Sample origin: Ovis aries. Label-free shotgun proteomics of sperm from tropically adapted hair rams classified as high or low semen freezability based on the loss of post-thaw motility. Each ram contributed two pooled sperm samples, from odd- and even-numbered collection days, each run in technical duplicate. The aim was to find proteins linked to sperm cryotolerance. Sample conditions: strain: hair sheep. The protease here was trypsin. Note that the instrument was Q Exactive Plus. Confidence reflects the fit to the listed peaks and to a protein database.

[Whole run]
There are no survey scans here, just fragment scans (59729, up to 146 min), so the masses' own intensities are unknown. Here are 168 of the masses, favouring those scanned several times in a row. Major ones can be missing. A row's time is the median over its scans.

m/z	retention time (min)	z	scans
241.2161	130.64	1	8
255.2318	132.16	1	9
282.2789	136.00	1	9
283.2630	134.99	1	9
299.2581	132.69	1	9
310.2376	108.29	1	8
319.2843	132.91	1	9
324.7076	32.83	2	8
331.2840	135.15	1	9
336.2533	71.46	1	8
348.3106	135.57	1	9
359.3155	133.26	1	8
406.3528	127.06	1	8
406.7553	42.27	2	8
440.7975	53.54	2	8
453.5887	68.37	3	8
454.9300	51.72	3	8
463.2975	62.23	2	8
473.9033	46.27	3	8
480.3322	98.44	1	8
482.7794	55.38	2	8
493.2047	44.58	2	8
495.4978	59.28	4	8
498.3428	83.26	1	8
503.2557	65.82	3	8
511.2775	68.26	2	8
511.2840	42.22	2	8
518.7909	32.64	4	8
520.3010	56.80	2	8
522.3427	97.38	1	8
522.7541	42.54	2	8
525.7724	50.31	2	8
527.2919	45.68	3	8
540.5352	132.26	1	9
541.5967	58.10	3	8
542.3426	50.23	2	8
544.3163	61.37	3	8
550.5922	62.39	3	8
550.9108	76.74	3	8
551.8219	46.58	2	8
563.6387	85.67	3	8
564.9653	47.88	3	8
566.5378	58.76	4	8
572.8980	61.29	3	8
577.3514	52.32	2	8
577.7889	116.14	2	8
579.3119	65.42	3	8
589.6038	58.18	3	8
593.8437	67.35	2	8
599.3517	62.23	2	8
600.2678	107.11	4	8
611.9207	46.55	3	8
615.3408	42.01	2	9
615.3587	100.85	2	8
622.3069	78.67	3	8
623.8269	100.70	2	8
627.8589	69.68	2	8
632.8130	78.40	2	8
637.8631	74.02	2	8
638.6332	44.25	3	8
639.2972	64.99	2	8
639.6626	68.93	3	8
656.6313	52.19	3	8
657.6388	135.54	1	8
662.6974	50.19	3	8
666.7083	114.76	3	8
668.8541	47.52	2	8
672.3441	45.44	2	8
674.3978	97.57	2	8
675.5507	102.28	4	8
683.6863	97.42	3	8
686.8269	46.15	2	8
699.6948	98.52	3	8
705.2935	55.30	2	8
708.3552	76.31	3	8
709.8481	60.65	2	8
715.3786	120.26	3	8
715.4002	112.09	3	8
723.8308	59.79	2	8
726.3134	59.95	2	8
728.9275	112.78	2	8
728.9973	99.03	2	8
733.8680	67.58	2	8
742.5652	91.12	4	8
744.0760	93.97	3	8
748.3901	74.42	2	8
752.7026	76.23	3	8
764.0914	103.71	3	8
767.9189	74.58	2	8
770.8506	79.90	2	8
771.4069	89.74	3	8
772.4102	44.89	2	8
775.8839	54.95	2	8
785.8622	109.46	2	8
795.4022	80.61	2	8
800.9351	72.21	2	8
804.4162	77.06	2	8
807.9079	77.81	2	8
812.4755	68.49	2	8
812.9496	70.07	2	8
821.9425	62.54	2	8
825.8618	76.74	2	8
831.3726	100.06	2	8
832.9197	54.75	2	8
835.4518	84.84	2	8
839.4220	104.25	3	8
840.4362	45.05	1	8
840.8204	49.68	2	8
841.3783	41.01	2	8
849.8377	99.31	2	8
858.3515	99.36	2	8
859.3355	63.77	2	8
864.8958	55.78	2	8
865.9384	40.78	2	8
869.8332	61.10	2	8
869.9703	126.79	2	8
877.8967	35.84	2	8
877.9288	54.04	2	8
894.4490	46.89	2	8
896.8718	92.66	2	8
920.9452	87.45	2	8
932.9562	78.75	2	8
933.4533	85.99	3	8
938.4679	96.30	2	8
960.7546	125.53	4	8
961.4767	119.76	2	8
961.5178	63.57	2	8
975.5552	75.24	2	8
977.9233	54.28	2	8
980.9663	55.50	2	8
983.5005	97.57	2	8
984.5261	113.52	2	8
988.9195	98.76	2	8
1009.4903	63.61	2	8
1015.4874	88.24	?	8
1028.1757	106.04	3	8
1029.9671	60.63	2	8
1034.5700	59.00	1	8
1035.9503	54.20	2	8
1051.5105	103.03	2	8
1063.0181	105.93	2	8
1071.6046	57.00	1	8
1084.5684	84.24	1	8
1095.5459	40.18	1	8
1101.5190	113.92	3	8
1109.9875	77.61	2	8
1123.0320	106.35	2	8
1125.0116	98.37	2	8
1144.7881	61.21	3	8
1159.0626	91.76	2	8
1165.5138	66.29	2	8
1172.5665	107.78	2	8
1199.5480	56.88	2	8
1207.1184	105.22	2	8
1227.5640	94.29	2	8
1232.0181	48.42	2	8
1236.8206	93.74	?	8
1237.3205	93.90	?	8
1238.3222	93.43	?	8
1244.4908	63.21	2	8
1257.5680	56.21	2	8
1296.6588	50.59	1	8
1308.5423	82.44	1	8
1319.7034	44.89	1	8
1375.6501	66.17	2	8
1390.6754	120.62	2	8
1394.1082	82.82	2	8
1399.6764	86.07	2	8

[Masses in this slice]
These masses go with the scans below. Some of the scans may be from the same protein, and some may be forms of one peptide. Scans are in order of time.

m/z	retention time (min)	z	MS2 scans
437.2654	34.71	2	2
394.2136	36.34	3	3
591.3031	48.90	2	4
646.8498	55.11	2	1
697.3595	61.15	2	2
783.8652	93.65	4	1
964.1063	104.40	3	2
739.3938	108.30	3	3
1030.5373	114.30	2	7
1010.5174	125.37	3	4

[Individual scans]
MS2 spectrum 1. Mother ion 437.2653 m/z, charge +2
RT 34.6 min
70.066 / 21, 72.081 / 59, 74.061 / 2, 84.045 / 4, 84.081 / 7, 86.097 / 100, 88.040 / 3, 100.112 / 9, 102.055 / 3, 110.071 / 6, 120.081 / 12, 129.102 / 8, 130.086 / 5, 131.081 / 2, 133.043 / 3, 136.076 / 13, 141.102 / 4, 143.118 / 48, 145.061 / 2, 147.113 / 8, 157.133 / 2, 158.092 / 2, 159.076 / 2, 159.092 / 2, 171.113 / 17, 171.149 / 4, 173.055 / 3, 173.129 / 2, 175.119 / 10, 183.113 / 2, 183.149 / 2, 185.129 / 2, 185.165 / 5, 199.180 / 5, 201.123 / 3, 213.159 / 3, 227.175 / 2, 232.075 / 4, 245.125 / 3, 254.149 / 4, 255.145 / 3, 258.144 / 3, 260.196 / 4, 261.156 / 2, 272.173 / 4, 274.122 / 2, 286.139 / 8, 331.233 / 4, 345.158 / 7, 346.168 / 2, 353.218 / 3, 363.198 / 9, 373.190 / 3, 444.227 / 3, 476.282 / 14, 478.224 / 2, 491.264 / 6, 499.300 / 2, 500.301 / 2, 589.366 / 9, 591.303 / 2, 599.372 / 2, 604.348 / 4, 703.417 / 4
Leading candidate: AVVLC[Carbamidomethyl]ALK
Confidence in the match: 99%
Protein: F-actin-capping protein subunit alpha (JEQ12_014893, A0A6P3EB64)
Peak identities: 147.113 -> y1 | 260.196 -> y2 | 331.233 -> y3 | 491.264 -> y4 | 604.348 -> y5 | 703.417 -> y6 | 171.113 -> b2 | 129.102 -> y1-H2O | 130.086 -> y1-NH3 | 143.118 -> a2 | 157.133 -> internal AL-CO | 185.129 -> internal AL | 185.165 -> internal VL-CO | 213.159 -> internal VL | 232.075 -> internal C[Carbamidomethyl]A | 274.122 -> internal LC[Carbamidomethyl] | 345.158 -> internal LC[Carbamidomethyl]A | 373.190 -> internal VLC[Carbamidomethyl] | 444.227 -> internal VLC[Carbamidomethyl]A | 72.081 -> V immonium | 84.081 -> K-NH3 immonium | 86.097 -> L/I immonium | 133.043 -> C(cam) immonium

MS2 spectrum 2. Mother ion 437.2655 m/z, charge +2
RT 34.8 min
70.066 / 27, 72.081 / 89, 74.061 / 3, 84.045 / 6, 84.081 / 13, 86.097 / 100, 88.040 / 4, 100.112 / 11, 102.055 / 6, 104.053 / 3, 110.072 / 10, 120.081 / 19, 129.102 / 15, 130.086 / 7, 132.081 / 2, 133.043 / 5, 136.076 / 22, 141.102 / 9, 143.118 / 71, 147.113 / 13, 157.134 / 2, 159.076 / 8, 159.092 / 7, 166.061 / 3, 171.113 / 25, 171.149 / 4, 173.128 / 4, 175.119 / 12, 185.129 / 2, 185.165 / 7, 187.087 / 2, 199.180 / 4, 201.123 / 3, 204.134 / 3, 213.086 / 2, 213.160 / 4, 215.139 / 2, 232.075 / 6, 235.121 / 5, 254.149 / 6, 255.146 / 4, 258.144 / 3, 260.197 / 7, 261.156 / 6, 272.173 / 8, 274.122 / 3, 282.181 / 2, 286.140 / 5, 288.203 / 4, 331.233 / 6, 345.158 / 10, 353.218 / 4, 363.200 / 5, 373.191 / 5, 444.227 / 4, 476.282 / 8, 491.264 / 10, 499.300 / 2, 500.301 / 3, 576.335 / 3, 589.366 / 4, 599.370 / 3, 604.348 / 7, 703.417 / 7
The same precursor as scan 1 and at about the same time. The peaks in common include scan 1's b2, y1, y2, y3, y4, y5 and y6.
Leading candidate: AVVLC[Carbamidomethyl]ALK
Confidence in the match: 99%
Protein: F-actin-capping protein subunit alpha (JEQ12_014893, A0A6P3EB64)
Peak identities: 147.113 -> y1 | 260.197 -> y2 | 331.233 -> y3 | 491.264 -> y4 | 604.348 -> y5 | 703.417 -> y6 | 171.113 -> b2 | 129.102 -> y1-H2O | 130.086 -> y1-NH3 | 143.118 -> a2 | 157.134 -> internal AL-CO | 185.129 -> internal AL | 185.165 -> internal VL-CO | 213.160 -> internal VL | 232.075 -> internal C[Carbamidomethyl]A | 274.122 -> internal LC[Carbamidomethyl] | 345.158 -> internal LC[Carbamidomethyl]A | 373.191 -> internal VLC[Carbamidomethyl] | 444.227 -> internal VLC[Carbamidomethyl]A | 72.081 -> V immonium | 84.081 -> K-NH3 immonium | 86.097 -> L/I immonium | 133.043 -> C(cam) immonium

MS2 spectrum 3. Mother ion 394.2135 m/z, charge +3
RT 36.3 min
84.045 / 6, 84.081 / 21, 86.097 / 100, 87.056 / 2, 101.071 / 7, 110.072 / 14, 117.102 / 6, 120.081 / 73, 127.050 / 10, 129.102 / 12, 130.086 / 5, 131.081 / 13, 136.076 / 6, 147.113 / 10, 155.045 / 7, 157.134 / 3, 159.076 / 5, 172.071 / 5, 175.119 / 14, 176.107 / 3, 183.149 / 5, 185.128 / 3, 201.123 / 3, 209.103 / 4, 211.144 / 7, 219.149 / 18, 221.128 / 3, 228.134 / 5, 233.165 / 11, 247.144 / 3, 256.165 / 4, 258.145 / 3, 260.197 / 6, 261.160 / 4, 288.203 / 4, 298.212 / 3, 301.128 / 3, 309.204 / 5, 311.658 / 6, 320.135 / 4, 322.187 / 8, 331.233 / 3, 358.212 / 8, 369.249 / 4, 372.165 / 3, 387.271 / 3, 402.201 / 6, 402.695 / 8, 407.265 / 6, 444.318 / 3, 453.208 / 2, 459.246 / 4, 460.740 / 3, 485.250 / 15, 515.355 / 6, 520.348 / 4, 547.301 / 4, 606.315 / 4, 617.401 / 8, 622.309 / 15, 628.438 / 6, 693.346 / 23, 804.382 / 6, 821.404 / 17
Leading candidate: IFVQAHYFR
Confidence in the match: 99%
Protein: F-actin-capping protein subunit alpha (JEQ12_014893, A0A6P3EB64)
Peak identities: 175.119 -> y1 | 322.187 -> y2 | 485.250 -> y3 | 622.309 -> y4 | 311.658 -> y4++ | 693.346 -> y5 | 821.404 -> y6 | 460.740 -> y7++ | 261.160 -> b2 | 804.382 -> y6-NH3 | 402.695 -> y6-NH3++ | 233.165 -> a2 | 209.103 -> internal AH | 219.149 -> internal FV-CO | 228.134 -> internal VQ | 247.144 -> internal FV | 301.128 -> internal HY | 372.165 -> internal AHY | 84.045 -> Q-NH3 immonium | 86.097 -> L/I immonium | 101.071 -> Q immonium | 110.072 -> H immonium | 120.081 -> F immonium | 136.076 -> Y immonium

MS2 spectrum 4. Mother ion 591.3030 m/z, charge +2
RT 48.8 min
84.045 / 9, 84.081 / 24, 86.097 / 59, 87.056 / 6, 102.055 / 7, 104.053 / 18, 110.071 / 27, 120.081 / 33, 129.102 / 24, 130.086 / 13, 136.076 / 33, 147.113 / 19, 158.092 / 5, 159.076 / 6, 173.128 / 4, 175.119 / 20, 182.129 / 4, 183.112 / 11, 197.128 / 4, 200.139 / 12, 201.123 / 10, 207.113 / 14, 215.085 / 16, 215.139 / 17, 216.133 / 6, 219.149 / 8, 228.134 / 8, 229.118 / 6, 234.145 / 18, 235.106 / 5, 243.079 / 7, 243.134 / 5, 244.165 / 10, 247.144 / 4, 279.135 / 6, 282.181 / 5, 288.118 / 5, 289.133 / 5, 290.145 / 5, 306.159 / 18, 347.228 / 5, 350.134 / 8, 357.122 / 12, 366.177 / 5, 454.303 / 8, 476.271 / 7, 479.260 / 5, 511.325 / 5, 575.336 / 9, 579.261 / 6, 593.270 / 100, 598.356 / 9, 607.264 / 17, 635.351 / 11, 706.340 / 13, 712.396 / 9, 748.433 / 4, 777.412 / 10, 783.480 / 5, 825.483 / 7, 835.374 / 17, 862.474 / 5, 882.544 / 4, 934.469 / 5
Leading candidate: C[Pyro-carbamidomethyl]VNLHVEISK
Confidence in the match: 75%
Other candidates: anything else 25%
Protein: F-actin-capping protein subunit alpha (JEQ12_014893, A0A6P3EB64), if the peptide is right
Peak identities: 147.113 -> y1 | 234.145 -> y2 | 347.228 -> y3 | 476.271 -> y4 | 575.336 -> y5 | 712.396 -> y6 | 825.483 -> y7 | 243.079 -> b2 | 357.122 -> b3 | 607.264 -> b5 | 835.374 -> b7 | 129.102 -> y1-H2O | 130.086 -> y1-NH3 | 216.133 -> y2-H2O | 215.085 -> a2 | 366.177 -> internal HVE | 479.260 -> internal LHVE | 84.045 -> E-H2O immonium | 84.081 -> K-NH3 immonium | 86.097 -> L/I immonium | 87.056 -> N immonium | 102.055 -> E immonium | 110.071 -> H immonium

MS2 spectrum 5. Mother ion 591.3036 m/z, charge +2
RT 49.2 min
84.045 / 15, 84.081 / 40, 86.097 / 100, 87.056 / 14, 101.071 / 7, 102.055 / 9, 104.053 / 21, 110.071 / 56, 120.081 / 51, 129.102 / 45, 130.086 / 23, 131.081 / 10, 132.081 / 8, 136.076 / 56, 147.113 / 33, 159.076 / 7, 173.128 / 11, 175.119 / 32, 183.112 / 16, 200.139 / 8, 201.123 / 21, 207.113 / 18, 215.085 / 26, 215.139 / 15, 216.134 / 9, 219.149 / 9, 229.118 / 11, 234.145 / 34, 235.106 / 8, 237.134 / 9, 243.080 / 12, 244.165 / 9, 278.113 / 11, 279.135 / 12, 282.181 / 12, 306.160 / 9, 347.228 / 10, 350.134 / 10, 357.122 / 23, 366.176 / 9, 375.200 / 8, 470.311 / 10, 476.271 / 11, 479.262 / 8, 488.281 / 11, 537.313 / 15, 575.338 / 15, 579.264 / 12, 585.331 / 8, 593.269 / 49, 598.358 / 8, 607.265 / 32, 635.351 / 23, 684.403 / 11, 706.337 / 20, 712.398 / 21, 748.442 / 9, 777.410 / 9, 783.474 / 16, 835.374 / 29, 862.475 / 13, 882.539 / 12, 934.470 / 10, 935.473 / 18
Leading candidate: C[Pyro-carbamidomethyl]VNLHVEISK
Confidence in the match: 75%
Other candidates: anything else 25%
Protein: F-actin-capping protein subunit alpha (JEQ12_014893, A0A6P3EB64), if the peptide is right
Peak identities: 147.113 -> y1 | 234.145 -> y2 | 347.228 -> y3 | 476.271 -> y4 | 575.338 -> y5 | 712.398 -> y6 | 243.080 -> b2 | 357.122 -> b3 | 607.265 -> b5 | 706.337 -> b6 | 835.374 -> b7 | 129.102 -> y1-H2O | 130.086 -> y1-NH3 | 216.134 -> y2-H2O | 215.085 -> a2 | 366.176 -> internal HVE | 479.262 -> internal LHVE | 84.045 -> E-H2O immonium | 84.081 -> K-NH3 immonium | 86.097 -> L/I immonium | 87.056 -> N immonium | 102.055 -> E immonium | 110.071 -> H immonium

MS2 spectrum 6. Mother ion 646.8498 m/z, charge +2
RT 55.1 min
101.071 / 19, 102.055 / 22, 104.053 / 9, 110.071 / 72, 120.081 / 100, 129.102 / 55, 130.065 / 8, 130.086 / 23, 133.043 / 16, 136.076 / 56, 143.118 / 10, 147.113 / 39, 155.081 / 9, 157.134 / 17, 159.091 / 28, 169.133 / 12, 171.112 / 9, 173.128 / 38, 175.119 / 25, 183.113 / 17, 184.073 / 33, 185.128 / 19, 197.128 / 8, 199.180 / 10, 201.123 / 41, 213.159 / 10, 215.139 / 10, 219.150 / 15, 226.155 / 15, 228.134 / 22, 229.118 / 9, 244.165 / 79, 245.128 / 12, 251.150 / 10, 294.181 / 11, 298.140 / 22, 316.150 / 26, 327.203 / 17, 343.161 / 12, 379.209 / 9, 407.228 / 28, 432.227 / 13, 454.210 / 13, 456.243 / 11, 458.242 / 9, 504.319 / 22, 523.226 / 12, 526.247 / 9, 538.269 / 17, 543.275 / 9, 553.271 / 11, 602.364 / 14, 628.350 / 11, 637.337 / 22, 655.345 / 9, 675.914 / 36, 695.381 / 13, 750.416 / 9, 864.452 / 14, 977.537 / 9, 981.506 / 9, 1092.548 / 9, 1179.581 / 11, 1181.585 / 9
Leading candidate: LSDLNLVMYPK
Confidence in the match: 99%
Protein: F-actin-capping protein subunit alpha (JEQ12_014893, A0A6P3EB64)
Peak identities: 147.113 -> y1 | 244.165 -> y2 | 407.228 -> y3 | 538.269 -> y4 | 637.337 -> y5 | 750.416 -> y6 | 201.123 -> b2 | 316.150 -> b3 | 543.275 -> b5 | 129.102 -> y1-H2O | 130.086 -> y1-NH3 | 226.155 -> y2-H2O | 183.113 -> b2-H2O | 298.140 -> b3-H2O | 526.247 -> b5-NH3 | 173.128 -> a2 | 327.203 -> internal NLV | 343.161 -> internal DLN | 456.243 -> internal DLNL | 458.242 -> internal NLVM | 104.053 -> M immonium | 136.076 -> Y immonium

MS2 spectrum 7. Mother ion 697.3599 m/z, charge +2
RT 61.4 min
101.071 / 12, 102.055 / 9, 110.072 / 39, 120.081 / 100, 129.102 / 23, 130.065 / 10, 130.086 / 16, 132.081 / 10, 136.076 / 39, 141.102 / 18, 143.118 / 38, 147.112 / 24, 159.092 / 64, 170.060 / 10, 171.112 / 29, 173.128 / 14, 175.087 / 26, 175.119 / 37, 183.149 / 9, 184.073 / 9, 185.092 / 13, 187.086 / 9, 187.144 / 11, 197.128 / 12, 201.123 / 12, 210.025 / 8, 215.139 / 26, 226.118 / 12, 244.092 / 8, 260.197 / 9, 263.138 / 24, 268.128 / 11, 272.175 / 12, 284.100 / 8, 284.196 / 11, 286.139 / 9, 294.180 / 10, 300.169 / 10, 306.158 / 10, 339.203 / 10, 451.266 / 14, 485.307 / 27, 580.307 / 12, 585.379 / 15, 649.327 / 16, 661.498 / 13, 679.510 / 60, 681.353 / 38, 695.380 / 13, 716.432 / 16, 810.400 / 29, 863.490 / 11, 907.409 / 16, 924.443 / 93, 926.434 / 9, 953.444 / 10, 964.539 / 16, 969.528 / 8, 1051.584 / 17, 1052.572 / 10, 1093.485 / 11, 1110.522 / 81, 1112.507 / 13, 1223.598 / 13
Leading candidate: GIIWNETEYLR
Confidence in the match: 99%
Protein: F-actin-capping protein subunit alpha (JEQ12_014893, A0A6P3EB64)
Peak identities: 175.119 -> y1 | 451.266 -> y3 | 580.307 -> y4 | 681.353 -> y5 | 810.400 -> y6 | 924.443 -> y7 | 1110.522 -> y8 | 1223.598 -> y9 | 171.112 -> b2 | 284.196 -> b3 | 907.409 -> y7-NH3 | 1093.485 -> y8-NH3 | 143.118 -> a2 | 244.092 -> internal NE | 272.175 -> internal IW-CO | 300.169 -> internal IW | 102.055 -> E immonium | 136.076 -> Y immonium | 159.092 -> W immonium

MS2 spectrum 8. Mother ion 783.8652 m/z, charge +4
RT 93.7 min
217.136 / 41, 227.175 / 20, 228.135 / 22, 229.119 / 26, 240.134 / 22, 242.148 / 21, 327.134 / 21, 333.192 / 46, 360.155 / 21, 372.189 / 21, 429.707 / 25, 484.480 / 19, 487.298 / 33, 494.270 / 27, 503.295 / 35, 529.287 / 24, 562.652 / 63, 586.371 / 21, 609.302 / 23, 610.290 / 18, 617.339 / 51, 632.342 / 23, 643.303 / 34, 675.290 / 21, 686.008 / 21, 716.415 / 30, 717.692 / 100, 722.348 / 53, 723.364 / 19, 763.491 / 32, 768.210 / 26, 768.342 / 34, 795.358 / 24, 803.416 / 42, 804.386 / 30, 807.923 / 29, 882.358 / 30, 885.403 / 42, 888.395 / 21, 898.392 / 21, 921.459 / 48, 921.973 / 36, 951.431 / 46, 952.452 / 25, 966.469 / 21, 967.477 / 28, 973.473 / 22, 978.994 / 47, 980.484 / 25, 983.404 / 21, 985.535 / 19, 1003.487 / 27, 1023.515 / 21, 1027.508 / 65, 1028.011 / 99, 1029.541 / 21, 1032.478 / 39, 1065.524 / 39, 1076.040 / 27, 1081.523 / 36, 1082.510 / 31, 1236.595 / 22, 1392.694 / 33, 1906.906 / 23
Leading candidate: NKEFLIAC[Carbamidomethyl]IEDHSYETTDYWNGLWK
Confidence in the match: 90%
Protein: F-actin-capping protein subunit alpha (JEQ12_014893, A0A6P3EB64)
Peak identities: 333.192 -> y2 | 503.295 -> y4 | 617.339 -> y5 | 803.416 -> y6 | 966.469 -> y7 | 1081.523 -> y8 | 372.189 -> b3 | 632.342 -> b5

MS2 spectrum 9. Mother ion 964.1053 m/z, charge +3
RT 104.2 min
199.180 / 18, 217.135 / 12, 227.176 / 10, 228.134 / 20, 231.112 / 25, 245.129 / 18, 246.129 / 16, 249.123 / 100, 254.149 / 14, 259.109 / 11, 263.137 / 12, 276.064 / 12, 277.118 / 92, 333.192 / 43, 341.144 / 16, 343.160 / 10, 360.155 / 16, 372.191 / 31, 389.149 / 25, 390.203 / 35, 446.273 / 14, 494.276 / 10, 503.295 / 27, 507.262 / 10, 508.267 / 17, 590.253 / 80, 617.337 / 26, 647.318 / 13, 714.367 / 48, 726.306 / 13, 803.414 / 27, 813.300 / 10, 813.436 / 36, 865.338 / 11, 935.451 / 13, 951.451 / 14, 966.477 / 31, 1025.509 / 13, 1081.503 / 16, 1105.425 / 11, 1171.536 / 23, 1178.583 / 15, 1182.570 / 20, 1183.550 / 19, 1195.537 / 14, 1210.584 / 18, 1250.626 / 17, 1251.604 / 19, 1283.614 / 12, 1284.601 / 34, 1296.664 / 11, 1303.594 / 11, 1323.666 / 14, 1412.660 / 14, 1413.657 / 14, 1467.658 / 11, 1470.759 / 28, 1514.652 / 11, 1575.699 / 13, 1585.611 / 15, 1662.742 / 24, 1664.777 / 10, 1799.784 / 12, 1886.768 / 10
Compared with scan 8, this peptide measures about 242.14 Da lighter. The peaks in common include that scan's y2, y5, y6, y7 and y8. Moved by the same mass: that scan's b5 to 390.203 (b3 here).
Leading candidate: EFLIAC[Carbamidomethyl]IEDHSYETTDYWNGLWK
Confidence in the match: 99%
Protein: F-actin-capping protein subunit alpha (JEQ12_014893, A0A6P3EB64)
Peak identities: 333.192 -> y2 | 446.273 -> y3 | 617.337 -> y5 | 803.414 -> y6 | 966.477 -> y7 | 1081.503 -> y8 | 1182.570 -> y9 | 1283.614 -> y10 | 1412.660 -> y11 | 1575.699 -> y12 | 1662.742 -> y13 | 1799.784 -> y14 | 277.118 -> b2 | 390.203 -> b3 | 503.295 -> b4 | 259.109 -> b2-H2O | 372.191 -> b3-H2O | 249.123 -> a2 | 199.180 -> internal LI-CO | 227.176 -> internal LI | 1413.657 -> y11 iso1

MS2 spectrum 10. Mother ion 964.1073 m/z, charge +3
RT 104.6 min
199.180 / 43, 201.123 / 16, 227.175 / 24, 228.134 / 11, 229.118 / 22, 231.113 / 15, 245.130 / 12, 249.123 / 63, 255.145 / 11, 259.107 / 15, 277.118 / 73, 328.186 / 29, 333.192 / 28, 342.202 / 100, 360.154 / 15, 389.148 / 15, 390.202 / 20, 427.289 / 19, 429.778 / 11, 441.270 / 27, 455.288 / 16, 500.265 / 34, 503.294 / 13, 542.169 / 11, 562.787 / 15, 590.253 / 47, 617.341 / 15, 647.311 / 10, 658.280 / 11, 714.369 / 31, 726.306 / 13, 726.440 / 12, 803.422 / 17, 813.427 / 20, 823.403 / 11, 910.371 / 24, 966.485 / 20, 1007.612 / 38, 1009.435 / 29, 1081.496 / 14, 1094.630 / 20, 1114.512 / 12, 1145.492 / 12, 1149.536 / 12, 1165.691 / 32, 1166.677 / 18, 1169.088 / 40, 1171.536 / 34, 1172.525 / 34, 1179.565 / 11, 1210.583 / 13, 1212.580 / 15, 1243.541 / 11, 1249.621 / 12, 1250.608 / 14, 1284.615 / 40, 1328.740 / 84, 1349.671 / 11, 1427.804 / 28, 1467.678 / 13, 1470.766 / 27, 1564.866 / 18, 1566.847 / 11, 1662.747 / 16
Same precursor as scan 9 and at about the same time. Shared peaks include scan 9's b2, b3, y2, y5, y6, y7 and y13.
Leading candidate: EFLIAC[Carbamidomethyl]IEDHSYETTDYWNGLWK
Confidence in the match: 90%
Protein: F-actin-capping protein subunit alpha (JEQ12_014893, A0A6P3EB64)
Peak identities: 333.192 -> y2 | 617.341 -> y5 | 803.422 -> y6 | 966.485 -> y7 | 1662.747 -> y13 | 277.118 -> b2 | 390.202 -> b3 | 259.107 -> b2-H2O | 249.123 -> a2
Apparently also in the isolation window: IIDLVPWEDGSTHVYASPAILLPMPR, 3+, precursor 964.18. Ions: 227.175 -> b2 | 342.202 -> b3 | 455.288 -> b4 | 500.265 -> y4 | 1007.612 -> y9 | 1328.740 -> y12 | 1427.804 -> y13 | 1564.866 -> y14

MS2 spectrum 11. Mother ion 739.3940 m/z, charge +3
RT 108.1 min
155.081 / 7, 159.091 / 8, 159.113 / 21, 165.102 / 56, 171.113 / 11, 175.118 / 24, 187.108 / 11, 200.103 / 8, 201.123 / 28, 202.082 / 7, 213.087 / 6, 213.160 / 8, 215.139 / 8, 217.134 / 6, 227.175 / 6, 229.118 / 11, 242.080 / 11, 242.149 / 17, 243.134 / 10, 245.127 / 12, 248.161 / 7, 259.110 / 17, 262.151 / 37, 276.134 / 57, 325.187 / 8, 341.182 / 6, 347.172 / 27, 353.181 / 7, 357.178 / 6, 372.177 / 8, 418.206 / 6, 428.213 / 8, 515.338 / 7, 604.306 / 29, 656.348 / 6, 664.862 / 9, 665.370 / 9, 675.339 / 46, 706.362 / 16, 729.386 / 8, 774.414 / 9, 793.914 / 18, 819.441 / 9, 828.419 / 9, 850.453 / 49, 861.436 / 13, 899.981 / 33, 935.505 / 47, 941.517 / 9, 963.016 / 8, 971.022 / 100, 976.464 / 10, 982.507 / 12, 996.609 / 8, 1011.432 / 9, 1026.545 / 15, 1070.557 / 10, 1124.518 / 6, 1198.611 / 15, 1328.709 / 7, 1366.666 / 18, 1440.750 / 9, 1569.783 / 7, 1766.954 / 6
Leading candidate: FQAAVLEELQELSNEALRR
Confidence in the match: 99%
Protein: F-actin-capping protein subunit alpha (JEQ12_014893, A0A6P3EB64)
Peak identities: 175.118 -> y1 | 515.338 -> y4 | 1328.709 -> y11 | 664.862 -> y11++ | 729.386 -> y12++ | 793.914 -> y13++ | 850.453 -> y14++ | 899.981 -> y15++ | 935.505 -> y16++ | 971.022 -> y17++ | 276.134 -> b2 | 347.172 -> b3 | 418.206 -> b4 | 828.419 -> y7-NH3 | 941.517 -> y8-NH3 | 1070.557 -> y9-NH3 | 1198.611 -> y10-NH3 | 656.348 -> y11-NH3++ | 1569.783 -> y13-NH3 | 1026.545 -> y18-NH3++ | 259.110 -> b2-NH3 | 1440.750 -> b13-H2O | 171.113 -> internal AV | 200.103 -> internal QA | 201.123 -> internal LS | 202.082 -> internal SN | 213.160 -> internal VL | 215.139 -> internal LE-CO | 242.149 -> internal LQ | 243.134 -> internal LE | 372.177 -> internal LEE | 428.213 -> internal NEAL | 665.370 -> y11++ iso1

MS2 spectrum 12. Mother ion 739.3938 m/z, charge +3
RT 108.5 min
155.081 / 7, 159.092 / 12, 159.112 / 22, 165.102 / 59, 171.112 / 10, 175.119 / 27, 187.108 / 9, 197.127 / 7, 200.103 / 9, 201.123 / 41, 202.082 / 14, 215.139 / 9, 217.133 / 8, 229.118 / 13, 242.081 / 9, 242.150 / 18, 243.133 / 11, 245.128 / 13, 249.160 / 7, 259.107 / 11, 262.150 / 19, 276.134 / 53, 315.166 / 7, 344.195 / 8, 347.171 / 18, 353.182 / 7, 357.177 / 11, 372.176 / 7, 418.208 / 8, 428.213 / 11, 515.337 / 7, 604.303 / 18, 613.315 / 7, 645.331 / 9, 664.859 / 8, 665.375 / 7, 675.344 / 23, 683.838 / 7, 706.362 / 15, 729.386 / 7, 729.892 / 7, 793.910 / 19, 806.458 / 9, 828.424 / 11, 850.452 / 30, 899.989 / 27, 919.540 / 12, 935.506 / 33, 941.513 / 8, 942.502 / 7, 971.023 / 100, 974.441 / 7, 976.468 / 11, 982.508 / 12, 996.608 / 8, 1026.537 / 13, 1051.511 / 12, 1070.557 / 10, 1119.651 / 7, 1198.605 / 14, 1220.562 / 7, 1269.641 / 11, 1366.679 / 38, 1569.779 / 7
Same precursor as scan 11 and at about the same time. Shared peaks include that scan's y1, y4, y12++, y13++, y14++, y15++, y16++ and y17++.
Leading candidate: FQAAVLEELQELSNEALRR
Confidence in the match: 99%
Protein: F-actin-capping protein subunit alpha (JEQ12_014893, A0A6P3EB64)
Peak identities: 175.119 -> y1 | 515.337 -> y4 | 729.386 -> y12++ | 793.910 -> y13++ | 850.452 -> y14++ | 899.989 -> y15++ | 935.506 -> y16++ | 971.023 -> y17++ | 276.134 -> b2 | 347.171 -> b3 | 418.208 -> b4 | 828.424 -> y7-NH3 | 941.513 -> y8-NH3 | 1070.557 -> y9-NH3 | 1569.779 -> y13-NH3 | 1026.537 -> y18-NH3++ | 259.107 -> b2-NH3 | 171.112 -> internal AV | 200.103 -> internal QA | 201.123 -> internal LS | 202.082 -> internal SN | 215.139 -> internal LE-CO | 242.150 -> internal LQ | 243.133 -> internal LE | 315.166 -> internal LSN | 372.176 -> internal LEE | 428.213 -> internal NEAL | 729.892 -> y12++ iso1

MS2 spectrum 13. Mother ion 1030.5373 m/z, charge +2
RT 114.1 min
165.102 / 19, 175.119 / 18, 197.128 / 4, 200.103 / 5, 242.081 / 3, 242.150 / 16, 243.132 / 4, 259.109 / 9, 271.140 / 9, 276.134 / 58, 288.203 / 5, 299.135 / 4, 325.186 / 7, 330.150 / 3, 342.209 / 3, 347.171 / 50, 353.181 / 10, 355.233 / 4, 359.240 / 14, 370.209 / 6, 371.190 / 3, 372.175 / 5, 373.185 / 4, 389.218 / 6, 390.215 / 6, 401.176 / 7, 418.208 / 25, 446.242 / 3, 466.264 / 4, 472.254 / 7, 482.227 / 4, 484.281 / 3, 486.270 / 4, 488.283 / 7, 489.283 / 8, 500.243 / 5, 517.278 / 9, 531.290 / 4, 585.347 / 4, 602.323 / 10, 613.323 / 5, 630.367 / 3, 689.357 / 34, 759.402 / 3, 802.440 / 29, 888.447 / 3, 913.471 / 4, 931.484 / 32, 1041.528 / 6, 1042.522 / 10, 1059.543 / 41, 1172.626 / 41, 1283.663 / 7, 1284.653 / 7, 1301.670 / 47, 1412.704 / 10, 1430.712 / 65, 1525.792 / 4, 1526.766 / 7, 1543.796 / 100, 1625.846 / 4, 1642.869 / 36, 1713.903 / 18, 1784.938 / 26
Against scan 12, the neutral mass is about 156.10 Da lighter. Shared peaks include that scan's b2, b3, b4 and y1. Shifted by that mass: that scan's y4 to 359.240 (y3 here).
Leading candidate: FQAAVLEELQELSNEALR
Confidence in the match: 99%
Protein: F-actin-capping protein subunit alpha (JEQ12_014893, A0A6P3EB64)
Peak identities: 175.119 -> y1 | 288.203 -> y2 | 359.240 -> y3 | 488.283 -> y4 | 602.323 -> y5 | 689.357 -> y6 | 802.440 -> y7 | 931.484 -> y8 | 1059.543 -> y9 | 1172.626 -> y10 | 1301.670 -> y11 | 1430.712 -> y12 | 1543.796 -> y13 | 1642.869 -> y14 | 1713.903 -> y15 | 1784.938 -> y16 | 276.134 -> b2 | 347.171 -> b3 | 418.208 -> b4 | 517.278 -> b5 | 630.367 -> b6 | 759.402 -> b7 | 888.447 -> b8 | 913.471 -> y8-H2O | 1041.528 -> y9-H2O | 1042.522 -> y9-NH3 | 1283.663 -> y11-H2O | 1284.653 -> y11-NH3 | 1412.704 -> y12-H2O | 1525.792 -> y13-H2O | 1526.766 -> y13-NH3 | 1625.846 -> y14-NH3 | 259.109 -> b2-NH3 | 390.215 -> a4 | 489.283 -> a5 | 200.103 -> internal QA | 242.150 -> internal LQ | 243.132 -> internal LE | 271.140 -> internal QAA | 353.181 -> internal ELQ-H2O | 355.233 -> internal AAVL | 370.209 -> internal QAAV | 371.190 -> internal ELQ | 372.175 -> internal LEE

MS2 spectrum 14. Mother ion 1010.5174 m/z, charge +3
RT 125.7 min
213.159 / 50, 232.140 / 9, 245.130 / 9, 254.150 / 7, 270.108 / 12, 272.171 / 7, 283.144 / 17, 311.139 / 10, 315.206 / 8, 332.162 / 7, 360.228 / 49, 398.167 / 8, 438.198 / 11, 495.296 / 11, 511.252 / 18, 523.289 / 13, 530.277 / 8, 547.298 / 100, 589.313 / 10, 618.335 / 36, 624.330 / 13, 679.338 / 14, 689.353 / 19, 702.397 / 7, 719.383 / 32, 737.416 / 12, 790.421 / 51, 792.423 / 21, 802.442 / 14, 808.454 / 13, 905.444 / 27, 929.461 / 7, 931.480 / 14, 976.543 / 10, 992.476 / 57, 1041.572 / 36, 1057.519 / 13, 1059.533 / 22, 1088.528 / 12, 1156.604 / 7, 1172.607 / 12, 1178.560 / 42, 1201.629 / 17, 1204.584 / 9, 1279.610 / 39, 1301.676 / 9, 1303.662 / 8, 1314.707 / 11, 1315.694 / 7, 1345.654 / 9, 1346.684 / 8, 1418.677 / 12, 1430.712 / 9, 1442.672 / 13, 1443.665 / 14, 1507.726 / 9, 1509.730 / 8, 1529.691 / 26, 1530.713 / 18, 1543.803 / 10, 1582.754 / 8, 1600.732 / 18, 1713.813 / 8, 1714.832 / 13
Against scan 13, this peptide measures about 969.47 Da heavier. The peaks in common include that scan's y6, y7, y8, y9, y10, y11, y12 and y13.
Leading candidate: LVEEQENKFQAAVLEELQELSNEALR
Confidence in the match: 90%
Protein: F-actin-capping protein subunit alpha (JEQ12_014893, A0A6P3EB64)
Peak identities: 689.353 -> y6 | 802.442 -> y7 | 931.480 -> y8 | 1059.533 -> y9 | 530.277 -> y9++ | 1172.607 -> y10 | 1301.676 -> y11 | 1430.712 -> y12 | 1543.803 -> y13 | 213.159 -> b2 | 929.461 -> b16++
Apparently also in the isolation window: VIFYPAPGDGALLLASYTWSDATAPFAGR, 3+, precursor 1009.85. Ions: 232.140 -> y2 | 360.228 -> b3 | 523.289 -> b4 | 547.298 -> y5 | 618.335 -> y6 | 719.383 -> y7 | 790.421 -> y8 | 905.444 -> y9 | 992.476 -> y10 | 1178.560 -> y11 | 1201.629 -> b12 | 1279.610 -> y12 | 1314.707 -> b13 | 1442.672 -> y13 | 1529.691 -> y14 | 1600.732 -> y15 | 1713.813 -> y16

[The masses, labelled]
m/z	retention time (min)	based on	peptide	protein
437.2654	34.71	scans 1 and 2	AVVLC[Carbamidomethyl]ALK	F-actin-capping protein subunit alpha (A0A6P3EB64)
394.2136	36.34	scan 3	IFVQAHYFR	F-actin-capping protein subunit alpha (A0A6P3EB64)
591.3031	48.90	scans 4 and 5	C[Pyro-carbamidomethyl]VNLHVEISK (uncertain)	F-actin-capping protein subunit alpha (A0A6P3EB64), if the peptide is right
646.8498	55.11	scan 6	LSDLNLVMYPK	F-actin-capping protein subunit alpha (A0A6P3EB64)
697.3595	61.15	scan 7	GIIWNETEYLR	F-actin-capping protein subunit alpha (A0A6P3EB64)
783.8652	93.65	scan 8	NKEFLIAC[Carbamidomethyl]IEDHSYETTDYWNGLWK	F-actin-capping protein subunit alpha (A0A6P3EB64)
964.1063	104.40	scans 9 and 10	EFLIAC[Carbamidomethyl]IEDHSYETTDYWNGLWK	F-actin-capping protein subunit alpha (A0A6P3EB64)
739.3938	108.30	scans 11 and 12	FQAAVLEELQELSNEALRR	F-actin-capping protein subunit alpha (A0A6P3EB64)
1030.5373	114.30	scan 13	FQAAVLEELQELSNEALR	F-actin-capping protein subunit alpha (A0A6P3EB64)
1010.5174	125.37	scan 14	LVEEQENKFQAAVLEELQELSNEALR	F-actin-capping protein subunit alpha (A0A6P3EB64)

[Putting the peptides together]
- Scans 1, 2, 3, 6, 7, 8, 9, 10, 11, 12, 13 and 14: 9 peptides of F-actin-capping protein subunit alpha (JEQ12_014893, A0A6P3EB64). These scans cover residues 108-126, 147-171, 189-197, 228-254 and 273-283 of its 299 residues. Scans 4 and 5 may belong here too.